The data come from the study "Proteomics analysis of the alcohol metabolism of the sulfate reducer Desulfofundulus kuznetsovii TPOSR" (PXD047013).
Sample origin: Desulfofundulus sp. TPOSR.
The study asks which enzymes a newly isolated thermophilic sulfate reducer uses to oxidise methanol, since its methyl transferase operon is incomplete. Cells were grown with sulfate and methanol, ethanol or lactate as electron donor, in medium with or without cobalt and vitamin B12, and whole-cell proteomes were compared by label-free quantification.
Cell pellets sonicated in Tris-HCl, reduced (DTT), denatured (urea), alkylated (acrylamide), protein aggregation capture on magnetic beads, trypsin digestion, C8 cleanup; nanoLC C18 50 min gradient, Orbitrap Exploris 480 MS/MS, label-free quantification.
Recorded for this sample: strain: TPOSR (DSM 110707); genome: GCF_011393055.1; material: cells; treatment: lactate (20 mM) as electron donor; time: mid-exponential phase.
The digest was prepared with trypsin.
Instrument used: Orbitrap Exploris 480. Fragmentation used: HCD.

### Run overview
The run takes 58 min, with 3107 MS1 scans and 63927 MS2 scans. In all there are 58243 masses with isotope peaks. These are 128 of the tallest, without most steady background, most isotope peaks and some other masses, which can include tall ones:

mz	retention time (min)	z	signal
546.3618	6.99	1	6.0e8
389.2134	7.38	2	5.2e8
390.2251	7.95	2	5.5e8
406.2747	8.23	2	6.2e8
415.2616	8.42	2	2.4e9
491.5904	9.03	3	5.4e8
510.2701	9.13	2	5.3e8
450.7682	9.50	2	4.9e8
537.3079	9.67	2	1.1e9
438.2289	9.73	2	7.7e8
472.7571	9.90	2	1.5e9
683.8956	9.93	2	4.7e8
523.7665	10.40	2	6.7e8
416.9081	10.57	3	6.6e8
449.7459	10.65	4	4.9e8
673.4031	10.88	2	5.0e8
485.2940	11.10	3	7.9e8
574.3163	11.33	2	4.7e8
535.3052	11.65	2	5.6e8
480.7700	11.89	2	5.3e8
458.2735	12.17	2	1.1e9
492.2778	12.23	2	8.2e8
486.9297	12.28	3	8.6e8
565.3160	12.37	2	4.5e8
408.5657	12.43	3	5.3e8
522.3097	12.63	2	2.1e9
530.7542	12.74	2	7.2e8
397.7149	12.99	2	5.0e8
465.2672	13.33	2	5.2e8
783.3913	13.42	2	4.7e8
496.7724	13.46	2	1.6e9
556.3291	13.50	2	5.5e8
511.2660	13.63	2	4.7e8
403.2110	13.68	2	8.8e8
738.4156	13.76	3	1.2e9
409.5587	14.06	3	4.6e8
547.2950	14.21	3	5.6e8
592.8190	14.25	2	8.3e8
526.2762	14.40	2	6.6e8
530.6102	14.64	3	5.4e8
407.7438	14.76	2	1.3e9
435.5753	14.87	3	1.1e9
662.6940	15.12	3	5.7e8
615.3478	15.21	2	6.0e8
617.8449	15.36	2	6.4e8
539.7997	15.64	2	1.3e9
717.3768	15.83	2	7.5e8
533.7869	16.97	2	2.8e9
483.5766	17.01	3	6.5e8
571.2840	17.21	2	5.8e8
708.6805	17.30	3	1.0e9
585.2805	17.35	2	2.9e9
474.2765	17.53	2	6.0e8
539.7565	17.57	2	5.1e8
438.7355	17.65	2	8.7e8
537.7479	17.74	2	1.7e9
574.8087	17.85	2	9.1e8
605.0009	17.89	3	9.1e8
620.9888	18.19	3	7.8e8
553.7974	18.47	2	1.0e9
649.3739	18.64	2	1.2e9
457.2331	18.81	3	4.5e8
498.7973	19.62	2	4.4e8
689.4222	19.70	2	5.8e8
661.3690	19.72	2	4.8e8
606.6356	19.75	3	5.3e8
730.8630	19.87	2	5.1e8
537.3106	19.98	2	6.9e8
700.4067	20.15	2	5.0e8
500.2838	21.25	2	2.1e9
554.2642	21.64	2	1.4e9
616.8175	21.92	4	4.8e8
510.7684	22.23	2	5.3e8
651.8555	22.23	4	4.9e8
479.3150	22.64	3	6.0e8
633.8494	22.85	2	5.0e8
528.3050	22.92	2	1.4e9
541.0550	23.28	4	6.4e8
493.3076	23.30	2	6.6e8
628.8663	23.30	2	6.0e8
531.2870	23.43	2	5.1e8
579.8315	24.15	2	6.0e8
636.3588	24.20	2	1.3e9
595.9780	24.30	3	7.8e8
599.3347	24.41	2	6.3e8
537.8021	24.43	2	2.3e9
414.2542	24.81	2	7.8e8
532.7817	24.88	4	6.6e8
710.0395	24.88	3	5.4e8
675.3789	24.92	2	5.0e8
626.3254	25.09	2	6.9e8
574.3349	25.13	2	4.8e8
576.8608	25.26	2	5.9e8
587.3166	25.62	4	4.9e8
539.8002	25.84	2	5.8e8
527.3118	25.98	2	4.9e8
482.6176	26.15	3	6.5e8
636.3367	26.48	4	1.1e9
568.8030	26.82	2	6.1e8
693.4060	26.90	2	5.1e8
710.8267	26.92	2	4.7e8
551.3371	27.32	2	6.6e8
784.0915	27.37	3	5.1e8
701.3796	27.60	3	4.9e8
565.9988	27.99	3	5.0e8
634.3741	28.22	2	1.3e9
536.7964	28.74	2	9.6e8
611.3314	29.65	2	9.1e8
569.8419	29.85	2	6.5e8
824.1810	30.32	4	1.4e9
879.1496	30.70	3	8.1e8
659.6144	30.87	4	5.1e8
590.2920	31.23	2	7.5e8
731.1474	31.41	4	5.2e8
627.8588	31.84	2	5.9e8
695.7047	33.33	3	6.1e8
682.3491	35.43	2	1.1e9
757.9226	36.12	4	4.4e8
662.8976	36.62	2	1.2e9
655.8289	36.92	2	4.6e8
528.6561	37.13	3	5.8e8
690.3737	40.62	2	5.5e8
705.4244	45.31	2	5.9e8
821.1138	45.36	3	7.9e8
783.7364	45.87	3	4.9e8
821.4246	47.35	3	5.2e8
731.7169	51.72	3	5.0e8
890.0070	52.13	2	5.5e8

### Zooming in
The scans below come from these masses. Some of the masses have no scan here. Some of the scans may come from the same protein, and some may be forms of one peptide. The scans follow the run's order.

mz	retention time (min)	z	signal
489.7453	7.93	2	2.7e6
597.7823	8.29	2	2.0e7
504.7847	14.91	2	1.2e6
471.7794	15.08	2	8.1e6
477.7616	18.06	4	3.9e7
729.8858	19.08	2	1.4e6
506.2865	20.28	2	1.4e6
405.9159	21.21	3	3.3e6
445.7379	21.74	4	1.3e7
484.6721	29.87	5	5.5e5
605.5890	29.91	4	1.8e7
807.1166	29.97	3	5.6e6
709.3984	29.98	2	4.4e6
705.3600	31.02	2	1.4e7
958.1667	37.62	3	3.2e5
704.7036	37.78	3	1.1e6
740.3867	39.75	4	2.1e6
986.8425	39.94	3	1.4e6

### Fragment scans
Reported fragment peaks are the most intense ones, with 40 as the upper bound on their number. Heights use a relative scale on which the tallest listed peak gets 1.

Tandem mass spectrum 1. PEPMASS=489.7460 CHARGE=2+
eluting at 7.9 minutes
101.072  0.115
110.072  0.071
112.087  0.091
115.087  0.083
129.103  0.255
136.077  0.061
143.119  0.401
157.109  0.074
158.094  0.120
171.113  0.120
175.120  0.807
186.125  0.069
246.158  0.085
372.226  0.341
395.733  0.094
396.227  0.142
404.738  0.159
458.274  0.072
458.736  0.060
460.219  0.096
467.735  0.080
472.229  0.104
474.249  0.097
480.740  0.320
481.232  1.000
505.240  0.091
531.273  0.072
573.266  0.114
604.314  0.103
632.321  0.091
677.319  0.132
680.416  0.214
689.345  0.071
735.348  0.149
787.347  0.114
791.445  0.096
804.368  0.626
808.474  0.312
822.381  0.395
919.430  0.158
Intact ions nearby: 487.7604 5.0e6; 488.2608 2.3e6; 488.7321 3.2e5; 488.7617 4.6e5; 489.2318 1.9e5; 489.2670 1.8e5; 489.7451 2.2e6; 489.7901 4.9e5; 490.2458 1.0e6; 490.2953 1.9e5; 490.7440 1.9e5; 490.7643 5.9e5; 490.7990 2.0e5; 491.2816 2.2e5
Candidate sequences: {"RSMVGTGDR": "99%"}
From: Peptide chain release factor 1 (prfA, A0A1M6HLM1, Desulfofundulus thermosubterraneus)
Ions assigned: 481.232: precursor-NH3++, 175.120: y1, 804.368: b8, 822.381: y8, 480.740: precursor-H2O++, 735.348: y7, 158.094: y1-NH3, 787.347: b8-NH3, 604.314: y6, 474.249: b4, 112.087: imm(R-NH3), 505.240: y5, 632.321: b6, 157.109: y1-H2O, 531.273: b5, 689.345: b7

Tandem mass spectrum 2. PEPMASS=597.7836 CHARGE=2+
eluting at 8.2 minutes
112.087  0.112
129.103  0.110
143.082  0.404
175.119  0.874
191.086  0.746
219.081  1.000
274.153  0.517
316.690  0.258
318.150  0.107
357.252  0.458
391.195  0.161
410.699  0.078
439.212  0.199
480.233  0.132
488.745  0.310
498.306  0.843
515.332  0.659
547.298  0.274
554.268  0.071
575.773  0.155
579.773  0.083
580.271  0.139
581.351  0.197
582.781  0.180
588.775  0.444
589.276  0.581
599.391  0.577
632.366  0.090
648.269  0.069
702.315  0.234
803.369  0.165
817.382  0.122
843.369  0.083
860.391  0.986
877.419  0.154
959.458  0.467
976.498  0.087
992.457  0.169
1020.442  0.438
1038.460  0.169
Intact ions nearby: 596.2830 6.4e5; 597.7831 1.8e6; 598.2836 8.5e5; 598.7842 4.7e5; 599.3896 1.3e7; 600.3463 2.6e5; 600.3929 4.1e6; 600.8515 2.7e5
Candidate sequences: {"SMVGTGDRSER": "99%"}
From: Peptide chain release factor 1 (prfA, A0A1M6HLM1, Desulfofundulus thermosubterraneus)
Ions assigned: 219.081: b2, 860.391: y8-NH3, 175.119: y1, 191.086: a2, 589.276: precursor-NH3++, 959.458: y9-NH3, 588.775: precursor-H2O++, 1020.442: b10, 488.745: y9++, 547.298: y4, 702.315: y6-NH3, 439.212: y8++, 992.457: a10, 803.369: y7-NH3, 391.195: y3, 877.419: y8, 480.233: y9-NH3++, 112.087: imm(R-NH3), 318.150: b3, 976.498: y9, 410.699: y7++, 554.268: y10++, 648.269: b7

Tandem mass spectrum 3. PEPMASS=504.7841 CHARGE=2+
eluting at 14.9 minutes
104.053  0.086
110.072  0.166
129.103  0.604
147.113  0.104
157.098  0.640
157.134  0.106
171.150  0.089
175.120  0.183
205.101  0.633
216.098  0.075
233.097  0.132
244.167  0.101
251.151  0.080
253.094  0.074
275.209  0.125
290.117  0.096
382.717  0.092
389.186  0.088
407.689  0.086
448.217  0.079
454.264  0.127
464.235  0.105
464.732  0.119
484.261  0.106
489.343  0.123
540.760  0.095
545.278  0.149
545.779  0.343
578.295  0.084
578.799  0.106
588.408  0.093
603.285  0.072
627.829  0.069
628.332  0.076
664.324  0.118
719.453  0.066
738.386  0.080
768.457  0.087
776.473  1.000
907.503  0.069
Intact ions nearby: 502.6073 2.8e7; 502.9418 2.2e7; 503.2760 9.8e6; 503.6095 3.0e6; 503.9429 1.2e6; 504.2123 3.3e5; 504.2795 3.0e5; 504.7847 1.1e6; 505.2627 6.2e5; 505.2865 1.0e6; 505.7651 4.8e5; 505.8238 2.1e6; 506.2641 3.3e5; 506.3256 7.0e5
Candidate sequences: {"TMGMVTIKK": "99%"}
From: GntR family transcriptional regulator, transcriptional repressor for pyruvate dehydrogenase complex (SAMN02745219_00778, A0A1M6CW18, Desulfofundulus thermosubterraneus)
Ions assigned: 776.473: y7, 205.101: a2, 129.103: y1-H2O, 233.097: b2, 454.264: y8++, 275.209: y2, 489.343: y4, 147.113: y1, 290.117: b3, 588.408: y5, 389.186: internal GMVT, 104.053: imm(M), 907.503: y8, 719.453: y6

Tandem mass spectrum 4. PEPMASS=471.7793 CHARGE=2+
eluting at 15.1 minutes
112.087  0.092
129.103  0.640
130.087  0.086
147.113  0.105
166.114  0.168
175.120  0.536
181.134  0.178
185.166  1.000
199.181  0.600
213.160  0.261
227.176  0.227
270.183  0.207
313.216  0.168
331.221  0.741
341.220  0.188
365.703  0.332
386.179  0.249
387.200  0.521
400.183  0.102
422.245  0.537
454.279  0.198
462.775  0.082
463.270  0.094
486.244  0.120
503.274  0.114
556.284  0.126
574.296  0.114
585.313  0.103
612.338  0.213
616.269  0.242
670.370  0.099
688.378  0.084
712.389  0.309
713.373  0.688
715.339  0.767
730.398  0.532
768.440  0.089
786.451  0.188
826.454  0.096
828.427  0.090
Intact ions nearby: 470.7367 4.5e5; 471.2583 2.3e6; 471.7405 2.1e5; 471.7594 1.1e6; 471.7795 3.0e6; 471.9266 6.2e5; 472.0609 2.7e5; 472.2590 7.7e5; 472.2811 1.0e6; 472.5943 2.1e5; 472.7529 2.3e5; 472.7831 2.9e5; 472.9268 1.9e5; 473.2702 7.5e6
Candidate sequences: not identified

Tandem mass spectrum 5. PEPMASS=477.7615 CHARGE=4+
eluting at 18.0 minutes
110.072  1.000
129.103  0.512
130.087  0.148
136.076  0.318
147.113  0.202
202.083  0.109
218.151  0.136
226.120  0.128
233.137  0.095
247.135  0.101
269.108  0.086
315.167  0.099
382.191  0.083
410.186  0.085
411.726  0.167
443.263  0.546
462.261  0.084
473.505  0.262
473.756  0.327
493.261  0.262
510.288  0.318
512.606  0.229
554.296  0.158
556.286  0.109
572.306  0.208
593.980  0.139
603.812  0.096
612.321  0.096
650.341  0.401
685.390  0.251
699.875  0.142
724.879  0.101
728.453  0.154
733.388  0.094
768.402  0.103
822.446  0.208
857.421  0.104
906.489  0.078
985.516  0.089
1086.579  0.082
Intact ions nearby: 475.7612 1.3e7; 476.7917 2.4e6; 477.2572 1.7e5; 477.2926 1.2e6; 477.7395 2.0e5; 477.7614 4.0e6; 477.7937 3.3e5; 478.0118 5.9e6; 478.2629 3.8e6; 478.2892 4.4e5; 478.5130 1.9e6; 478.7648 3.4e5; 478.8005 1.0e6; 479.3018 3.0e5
Candidate sequences: {"KLMHVSNLYHIEPQAK": "99%"}
From: Acetylornithine aminotransferase (argD, A0A1M6J1T1, Desulfofundulus thermosubterraneus)
Ions assigned: 110.072: imm(H), 443.263: y4, 129.103: y1-H2O, 650.341: y11++, 473.756: precursor-NH3++++ M+1, 136.076: imm(Y), 510.288: b4, 473.505: precursor-NH3++++, 493.261: y8++, 685.390: y6, 512.606: y13+++, 572.306: y5, 822.446: y7, 147.113: y1, 411.726: y7++, 554.296: y5-H2O, 130.087: y1-NH3, 699.875: y12++, 593.980: y15+++, 218.151: y2, 226.120: internal PQ, 202.083: internal SN, 556.286: y14+++, 768.402: y13++, 724.879: b12-NH3++, 247.135: b4-NH3++, 315.167: internal SNL, 612.321: b10++, 603.812: b10-NH3++, 733.388: b12++, 985.516: y8, 269.108: internal MH, 462.261: b8++, 382.191: internal LMH, 1086.579: b9, 906.489: b8-NH3

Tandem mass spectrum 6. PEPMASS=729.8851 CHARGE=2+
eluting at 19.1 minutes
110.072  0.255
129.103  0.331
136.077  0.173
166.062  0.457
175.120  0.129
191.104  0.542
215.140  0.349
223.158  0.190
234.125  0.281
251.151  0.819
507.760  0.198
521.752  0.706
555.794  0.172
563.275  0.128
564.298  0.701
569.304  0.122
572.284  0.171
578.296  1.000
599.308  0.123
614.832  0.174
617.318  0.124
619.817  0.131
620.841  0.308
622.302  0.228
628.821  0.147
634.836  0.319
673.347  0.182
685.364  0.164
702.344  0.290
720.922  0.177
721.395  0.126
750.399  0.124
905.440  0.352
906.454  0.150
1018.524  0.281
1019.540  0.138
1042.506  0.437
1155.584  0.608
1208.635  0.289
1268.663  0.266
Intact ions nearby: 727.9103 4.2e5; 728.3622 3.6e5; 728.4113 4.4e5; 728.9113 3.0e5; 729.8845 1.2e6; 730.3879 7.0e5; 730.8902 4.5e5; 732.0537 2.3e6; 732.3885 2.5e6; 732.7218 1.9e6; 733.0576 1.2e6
Candidate sequences: {"IHGGQEKYEIITA": "99%"}
From: Acetylornithine aminotransferase (argD, A0A1M6J1T1, Desulfofundulus thermosubterraneus)
Ions assigned: 578.296: b10++, 251.151: b2, 521.752: b9++, 1155.584: b10, 191.104: y2, 1042.506: b9, 215.140: internal IT, 634.836: b11++, 1208.635: y11, 1268.663: b11, 110.072: imm(H), 622.302: b6, 223.158: a2, 673.347: y12++, 136.077: imm(Y), 685.364: b12++, 750.399: b7

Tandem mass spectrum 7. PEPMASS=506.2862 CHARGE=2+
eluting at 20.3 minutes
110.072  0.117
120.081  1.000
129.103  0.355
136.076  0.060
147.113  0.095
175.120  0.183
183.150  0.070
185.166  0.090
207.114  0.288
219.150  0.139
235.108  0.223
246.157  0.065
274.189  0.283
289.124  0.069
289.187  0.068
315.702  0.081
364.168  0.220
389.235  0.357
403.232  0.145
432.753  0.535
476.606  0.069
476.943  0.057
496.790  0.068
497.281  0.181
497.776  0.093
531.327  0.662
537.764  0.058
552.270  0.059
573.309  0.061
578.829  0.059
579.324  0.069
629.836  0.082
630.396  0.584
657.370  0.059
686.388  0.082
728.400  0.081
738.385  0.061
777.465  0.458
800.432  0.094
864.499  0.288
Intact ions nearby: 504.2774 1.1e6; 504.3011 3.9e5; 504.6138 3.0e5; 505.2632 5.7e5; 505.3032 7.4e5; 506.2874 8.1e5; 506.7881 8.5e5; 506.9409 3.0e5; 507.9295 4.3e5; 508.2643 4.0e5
Candidate sequences: {"FSFVKEVR": "99%"}
From: Acetylornithine aminotransferase (argD, A0A1M6J1T1, Desulfofundulus thermosubterraneus)
Ions assigned: 120.081: imm(F), 531.327: y4, 630.396: y5, 432.753: y7++, 777.465: y6, 389.235: y6++, 207.114: a2, 864.499: y7, 274.189: y2, 235.108: b2, 364.168: b3-H2O, 175.120: y1, 497.281: precursor-H2O++, 403.232: y3, 497.776: precursor-NH3++, 315.702: y5++, 738.385: b6

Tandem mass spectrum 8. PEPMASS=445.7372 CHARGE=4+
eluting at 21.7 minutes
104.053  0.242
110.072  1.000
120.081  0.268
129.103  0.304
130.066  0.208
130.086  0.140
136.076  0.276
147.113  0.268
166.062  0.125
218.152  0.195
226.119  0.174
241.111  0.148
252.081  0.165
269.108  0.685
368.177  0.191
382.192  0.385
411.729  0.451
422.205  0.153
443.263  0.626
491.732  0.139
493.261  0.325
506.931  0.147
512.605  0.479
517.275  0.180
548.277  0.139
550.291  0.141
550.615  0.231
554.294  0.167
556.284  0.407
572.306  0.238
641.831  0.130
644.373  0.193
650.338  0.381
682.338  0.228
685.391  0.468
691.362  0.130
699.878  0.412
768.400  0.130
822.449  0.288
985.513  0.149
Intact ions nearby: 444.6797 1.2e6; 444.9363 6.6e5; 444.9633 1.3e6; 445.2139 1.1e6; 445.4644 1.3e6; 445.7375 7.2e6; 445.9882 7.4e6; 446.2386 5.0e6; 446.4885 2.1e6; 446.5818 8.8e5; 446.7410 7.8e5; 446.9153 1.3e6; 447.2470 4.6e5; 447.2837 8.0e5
Relative to scan 5, the neutral mass is about 128.10 Da lighter. Shared peaks include that scan's y7++, y8, y8++, y11++, y12++, y13++, y13+++ and y14+++. Shifted by that mass, divided by the ion's charge: scan 5's b4 to 382.192 (b3 here), b10++ to 548.277 (b9++ here).
Candidate sequences: {"LMHVSNLYHIEPQAK": "99%"}
From: Acetylornithine aminotransferase (argD, A0A1M6J1T1, Desulfofundulus thermosubterraneus)
Ions assigned: 110.072: imm(H), 269.108: internal MH, 443.263: y4, 512.605: y13+++, 685.391: y6, 411.729: y7++, 699.878: y12++, 556.284: y14+++, 382.192: b3, 650.338: y11++, 493.261: y8++, 129.103: y1-H2O, 822.449: y7, 136.076: imm(Y), 147.113: y1, 104.053: imm(M), 572.306: y5, 682.338: b6, 218.152: y2, 368.177: internal MHV, 226.119: internal PQ, 554.294: y5-H2O, 985.513: y8, 241.111: internal MH-CO, 130.086: y1-NH3, 548.277: b9++, 691.362: y12-NH3++, 641.831: y11-NH3++, 768.400: y13++

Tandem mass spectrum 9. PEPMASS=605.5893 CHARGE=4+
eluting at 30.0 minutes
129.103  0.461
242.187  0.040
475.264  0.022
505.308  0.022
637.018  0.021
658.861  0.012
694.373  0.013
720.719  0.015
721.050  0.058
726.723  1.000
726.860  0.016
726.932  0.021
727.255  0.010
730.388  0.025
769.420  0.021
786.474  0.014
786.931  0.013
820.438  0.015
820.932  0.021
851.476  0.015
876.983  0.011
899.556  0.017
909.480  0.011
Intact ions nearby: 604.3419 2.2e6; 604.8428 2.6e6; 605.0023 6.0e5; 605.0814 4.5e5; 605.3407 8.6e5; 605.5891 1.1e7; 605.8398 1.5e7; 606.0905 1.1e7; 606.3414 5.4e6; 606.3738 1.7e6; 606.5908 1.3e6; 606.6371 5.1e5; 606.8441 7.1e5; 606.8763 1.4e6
Candidate sequences: {"LKPGDRLPPERELAQLMNVSR": "90%"}
From: GntR family transcriptional regulator, transcriptional repressor for pyruvate dehydrogenase complex (SAMN02745219_00778, A0A1M6CW18, Desulfofundulus thermosubterraneus)
Ions assigned: 726.723: y19+++, 242.187: b2, 475.264: y4, 637.018: y16+++, 769.420: y20+++, 820.438: y14++, 694.373: y18+++, 658.861: y11++, 876.983: y15++

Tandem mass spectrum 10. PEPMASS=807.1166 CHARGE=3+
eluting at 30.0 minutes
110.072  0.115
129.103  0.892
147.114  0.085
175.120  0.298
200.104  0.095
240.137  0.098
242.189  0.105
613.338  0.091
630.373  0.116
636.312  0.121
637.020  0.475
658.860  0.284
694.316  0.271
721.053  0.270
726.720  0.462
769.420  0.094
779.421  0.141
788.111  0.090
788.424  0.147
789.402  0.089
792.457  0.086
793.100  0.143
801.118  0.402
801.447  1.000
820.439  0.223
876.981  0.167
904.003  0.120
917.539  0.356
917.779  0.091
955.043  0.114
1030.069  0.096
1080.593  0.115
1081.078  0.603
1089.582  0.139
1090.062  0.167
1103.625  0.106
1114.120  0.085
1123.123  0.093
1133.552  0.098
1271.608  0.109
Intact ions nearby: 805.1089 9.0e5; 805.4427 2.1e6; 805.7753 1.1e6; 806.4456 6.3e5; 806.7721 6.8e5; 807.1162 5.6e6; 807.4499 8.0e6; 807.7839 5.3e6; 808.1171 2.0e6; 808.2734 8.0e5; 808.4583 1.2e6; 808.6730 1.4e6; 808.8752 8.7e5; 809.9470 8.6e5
Same neutral mass as scan 9, at another charge and at about the same time. Shared peaks include that scan's b2, y11++, y14++, y15++, y19+++ and y20+++.
Candidate sequences: {"LKPGDRLPPERELAQLMNVSR": "90%"}
From: GntR family transcriptional regulator, transcriptional repressor for pyruvate dehydrogenase complex (SAMN02745219_00778, A0A1M6CW18, Desulfofundulus thermosubterraneus)
Ions assigned: 801.447: precursor-NH3+++, 1081.078: y19-NH3++, 726.720: y19+++, 801.118: precursor-H2O+++, 175.120: y1, 658.860: y11++, 820.439: y14++, 876.981: y15++, 1089.582: y19++, 630.373: b11++, 1080.593: y19-H2O++, 955.043: y16++, 1103.625: b10, 242.189: b2, 1030.069: b18++, 200.104: internal AQ, 769.420: y20+++, 1123.123: b20++, 1114.120: b20-H2O++

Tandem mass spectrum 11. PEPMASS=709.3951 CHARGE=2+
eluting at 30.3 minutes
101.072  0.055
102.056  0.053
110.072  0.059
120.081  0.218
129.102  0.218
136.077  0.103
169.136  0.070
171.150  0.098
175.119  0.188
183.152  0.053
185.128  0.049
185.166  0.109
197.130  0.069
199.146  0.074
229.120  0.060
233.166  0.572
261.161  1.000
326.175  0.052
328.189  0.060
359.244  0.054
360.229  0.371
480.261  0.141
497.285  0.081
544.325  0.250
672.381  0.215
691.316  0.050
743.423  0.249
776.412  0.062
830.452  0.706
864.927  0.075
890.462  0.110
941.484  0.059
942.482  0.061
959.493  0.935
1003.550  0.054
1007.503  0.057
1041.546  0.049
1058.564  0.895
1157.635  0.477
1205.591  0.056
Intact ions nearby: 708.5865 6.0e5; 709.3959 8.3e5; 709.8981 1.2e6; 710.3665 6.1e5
Candidate sequences: no peptide assigned

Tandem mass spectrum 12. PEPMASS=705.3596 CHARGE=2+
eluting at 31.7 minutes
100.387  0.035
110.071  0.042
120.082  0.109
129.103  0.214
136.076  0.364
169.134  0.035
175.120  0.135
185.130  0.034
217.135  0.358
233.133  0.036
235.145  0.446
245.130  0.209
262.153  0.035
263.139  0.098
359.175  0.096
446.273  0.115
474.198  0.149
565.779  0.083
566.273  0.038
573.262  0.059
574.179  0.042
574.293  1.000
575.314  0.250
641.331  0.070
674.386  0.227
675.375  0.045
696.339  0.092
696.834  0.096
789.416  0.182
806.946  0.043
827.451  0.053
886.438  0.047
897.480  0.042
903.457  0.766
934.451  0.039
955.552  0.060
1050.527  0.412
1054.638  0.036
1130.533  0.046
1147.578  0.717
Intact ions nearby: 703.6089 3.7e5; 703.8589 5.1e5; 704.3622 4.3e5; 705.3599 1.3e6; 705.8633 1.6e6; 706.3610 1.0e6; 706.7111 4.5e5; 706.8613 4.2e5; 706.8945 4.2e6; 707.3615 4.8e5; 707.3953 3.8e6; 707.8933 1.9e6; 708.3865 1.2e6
Candidate sequences: {"YVPFNDVEALSR": "99%"}
From: Acetylornithine aminotransferase (argD, A0A1M6J1T1, Desulfofundulus thermosubterraneus)
Ions assigned: 574.293: y10++, 903.457: y8, 1147.578: y10, 235.145: a2, 1050.527: y9, 136.076: imm(Y), 575.314: y5, 674.386: y6, 245.130: b2-H2O, 789.416: y7, 474.198: internal PFND, 175.120: y1, 446.273: y4, 120.082: imm(F), 263.139: b2, 359.175: internal PFN, 565.779: y10-NH3++, 886.438: y8-NH3, 262.153: y2, 185.130: internal AL

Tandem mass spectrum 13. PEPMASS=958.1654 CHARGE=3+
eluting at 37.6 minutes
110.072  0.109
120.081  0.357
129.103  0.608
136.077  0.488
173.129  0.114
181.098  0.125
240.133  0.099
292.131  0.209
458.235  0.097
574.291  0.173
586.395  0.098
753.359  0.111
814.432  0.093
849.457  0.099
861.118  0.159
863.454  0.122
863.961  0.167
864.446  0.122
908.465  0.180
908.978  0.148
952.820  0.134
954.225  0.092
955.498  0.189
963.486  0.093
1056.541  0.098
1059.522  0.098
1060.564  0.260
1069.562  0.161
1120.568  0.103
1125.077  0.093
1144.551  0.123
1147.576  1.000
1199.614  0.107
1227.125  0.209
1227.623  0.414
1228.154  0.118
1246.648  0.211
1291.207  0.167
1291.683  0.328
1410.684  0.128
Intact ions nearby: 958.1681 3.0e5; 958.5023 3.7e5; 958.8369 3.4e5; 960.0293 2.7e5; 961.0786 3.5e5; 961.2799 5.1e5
Candidate sequences: {"YQKGFEPLPAGFKYVPFNDVEALSR": "90%"}
From: Acetylornithine aminotransferase (argD, A0A1M6J1T1, Desulfofundulus thermosubterraneus)
Ions assigned: 1147.576: y10, 136.077: imm(Y), 1227.623: y22++ M+1, 120.081: imm(F), 1060.564: b9, 1246.648: y11, 292.131: b2, 1227.125: y22++, 955.498: y17++, 574.291: y10++, 863.961: b15++ M+1, 861.118: y23+++, 863.454: b15++, 753.359: b6, 963.486: b8, 1125.077: y20++

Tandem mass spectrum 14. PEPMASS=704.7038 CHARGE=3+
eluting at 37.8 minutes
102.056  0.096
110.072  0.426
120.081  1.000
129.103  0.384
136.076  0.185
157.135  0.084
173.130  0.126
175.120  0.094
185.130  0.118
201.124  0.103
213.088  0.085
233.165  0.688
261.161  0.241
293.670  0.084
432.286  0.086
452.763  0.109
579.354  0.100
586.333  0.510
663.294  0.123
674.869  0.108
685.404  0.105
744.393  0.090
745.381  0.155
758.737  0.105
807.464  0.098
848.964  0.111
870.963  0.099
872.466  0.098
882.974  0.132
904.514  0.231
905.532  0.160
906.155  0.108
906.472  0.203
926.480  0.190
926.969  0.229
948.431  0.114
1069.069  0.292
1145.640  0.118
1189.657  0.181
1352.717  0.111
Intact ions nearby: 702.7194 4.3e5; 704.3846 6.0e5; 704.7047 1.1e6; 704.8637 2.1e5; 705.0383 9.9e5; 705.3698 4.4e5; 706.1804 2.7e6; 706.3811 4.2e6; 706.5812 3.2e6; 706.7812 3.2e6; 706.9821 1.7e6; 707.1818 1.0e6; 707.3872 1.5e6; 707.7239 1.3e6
Candidate sequences: {"FLAYQHYGVEPDIFTLAK": "90%"}
From: Acetylornithine aminotransferase (argD, A0A1M6J1T1, Desulfofundulus thermosubterraneus)
Ions assigned: 120.081: imm(F), 233.165: a2, 586.333: y11-H2O++, 110.072: imm(H), 129.103: y1-H2O, 261.161: b2, 904.514: y8, 926.480: y16++, 136.076: imm(Y), 1189.657: y11, 745.381: y13++, 185.130: internal LA, 1352.717: y12, 452.763: y8++, 201.124: y2-NH3, 579.354: y5, 807.464: y7, 102.056: imm(E), 432.286: y4, 213.088: internal PD, 157.135: internal LA-CO

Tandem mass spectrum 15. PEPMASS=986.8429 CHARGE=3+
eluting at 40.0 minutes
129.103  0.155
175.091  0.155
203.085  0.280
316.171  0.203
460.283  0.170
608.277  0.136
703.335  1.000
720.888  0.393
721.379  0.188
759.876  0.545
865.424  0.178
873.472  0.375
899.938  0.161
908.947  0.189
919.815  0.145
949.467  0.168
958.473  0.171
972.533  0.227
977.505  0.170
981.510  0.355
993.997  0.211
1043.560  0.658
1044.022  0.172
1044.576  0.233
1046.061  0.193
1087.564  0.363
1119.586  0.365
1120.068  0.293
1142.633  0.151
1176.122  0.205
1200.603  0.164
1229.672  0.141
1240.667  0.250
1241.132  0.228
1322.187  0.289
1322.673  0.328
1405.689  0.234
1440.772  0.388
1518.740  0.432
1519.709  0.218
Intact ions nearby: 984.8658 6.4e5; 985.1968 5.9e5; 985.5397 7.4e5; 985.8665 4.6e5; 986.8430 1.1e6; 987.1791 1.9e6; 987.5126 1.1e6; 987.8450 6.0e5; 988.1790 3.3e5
Candidate sequences: {"MALYEIFHREDIPNSVAVNEAVELAK": "99%"}
From: Transcription antitermination protein NusB (nusB, A0A1M6I593, Desulfofundulus thermosubterraneus)
Ions assigned: 703.335: b11++, 1043.560: y10, 759.876: b12++, 1518.740: b12, 720.888: y14++, 1440.772: y14, 873.472: y8, 1119.586: y20++, 1322.187: y23++, 203.085: b2, 1240.667: y22++, 1241.132: b22-H2O++, 972.533: y9, 993.997: b17++, 1176.122: y21++, 316.171: b3, 1046.061: y19++, 908.947: b15++, 865.424: b14++, 958.473: b16++, 977.505: y18++, 460.283: y4, 949.467: b16-H2O++, 1200.603: b21++, 899.938: b15-H2O++, 129.103: y1-H2O, 175.091: a2, 1142.633: y11, 1229.672: y12, 608.277: b5

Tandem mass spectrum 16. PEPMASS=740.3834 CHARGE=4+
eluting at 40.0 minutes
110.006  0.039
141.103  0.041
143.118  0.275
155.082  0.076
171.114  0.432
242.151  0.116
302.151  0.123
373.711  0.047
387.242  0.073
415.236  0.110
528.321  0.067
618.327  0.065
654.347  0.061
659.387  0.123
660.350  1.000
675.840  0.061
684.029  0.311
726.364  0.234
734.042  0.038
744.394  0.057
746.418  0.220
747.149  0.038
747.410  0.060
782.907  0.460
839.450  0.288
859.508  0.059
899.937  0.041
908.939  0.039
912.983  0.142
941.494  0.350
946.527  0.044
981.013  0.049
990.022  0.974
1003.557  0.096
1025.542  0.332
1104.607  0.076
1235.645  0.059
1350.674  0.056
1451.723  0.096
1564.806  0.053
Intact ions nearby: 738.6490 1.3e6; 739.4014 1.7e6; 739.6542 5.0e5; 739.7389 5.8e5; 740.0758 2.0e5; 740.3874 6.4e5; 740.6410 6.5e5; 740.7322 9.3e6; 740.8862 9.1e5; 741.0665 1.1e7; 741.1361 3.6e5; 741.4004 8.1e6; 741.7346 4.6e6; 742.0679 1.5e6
Candidate sequences: {"MALYEIFHREDIPNSVAVNEAVELAK": "60%"}
From: Transcription antitermination protein NusB (nusB, A0A1M6I593, Desulfofundulus thermosubterraneus), if the peptide is right
Ions assigned: 899.937: b15-H2O++, 908.939: b15++, 734.042: b19+++

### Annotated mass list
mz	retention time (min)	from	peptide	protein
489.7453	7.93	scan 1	RSMVGTGDR	prfA
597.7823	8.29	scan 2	SMVGTGDRSER	prfA
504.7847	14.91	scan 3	TMGMVTIKK	GntR family transcriptional regulator, transcriptional repressor for pyruvate dehydrogenase complex (A0A1M6CW18)
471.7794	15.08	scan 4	unassigned	-
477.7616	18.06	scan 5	KLMHVSNLYHIEPQAK	argD
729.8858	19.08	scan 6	IHGGQEKYEIITA	argD
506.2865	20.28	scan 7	FSFVKEVR	argD
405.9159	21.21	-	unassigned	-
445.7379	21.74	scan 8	LMHVSNLYHIEPQAK	argD
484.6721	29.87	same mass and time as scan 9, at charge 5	LKPGDRLPPERELAQLMNVSR	GntR family transcriptional regulator, transcriptional repressor for pyruvate dehydrogenase complex (A0A1M6CW18)
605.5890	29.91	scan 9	LKPGDRLPPERELAQLMNVSR	GntR family transcriptional regulator, transcriptional repressor for pyruvate dehydrogenase complex (A0A1M6CW18)
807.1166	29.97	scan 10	LKPGDRLPPERELAQLMNVSR	GntR family transcriptional regulator, transcriptional repressor for pyruvate dehydrogenase complex (A0A1M6CW18)
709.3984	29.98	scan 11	unassigned	-
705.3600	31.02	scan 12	YVPFNDVEALSR	argD
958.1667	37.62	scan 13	YQKGFEPLPAGFKYVPFNDVEALSR	argD
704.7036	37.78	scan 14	FLAYQHYGVEPDIFTLAK	argD
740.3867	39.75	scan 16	MALYEIFHREDIPNSVAVNEAVELAK (uncertain)	nusB, if the peptide is right
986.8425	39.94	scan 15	MALYEIFHREDIPNSVAVNEAVELAK	nusB

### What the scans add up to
- Scans 1 and 2: 2 peptides of Peptide chain release factor 1 (prfA, A0A1M6HLM1, Desulfofundulus thermosubterraneus). These scans cover residues 293-304 of its 357 residues.
- Scans 3, 9 and 10: 2 peptides of GntR family transcriptional regulator, transcriptional repressor for pyruvate dehydrogenase complex (SAMN02745219_00778, A0A1M6CW18, Desulfofundulus thermosubterraneus). These scans cover residues 29-49 and 61-69 of its 231 residues.
- Scans 5, 6, 7, 8, 12, 13 and 14: 7 peptides of Acetylornithine aminotransferase (argD, A0A1M6J1T1, Desulfofundulus thermosubterraneus). These scans cover residues 70-85, 122-134, 154-178, 235-252 and 326-333 of its 398 residues.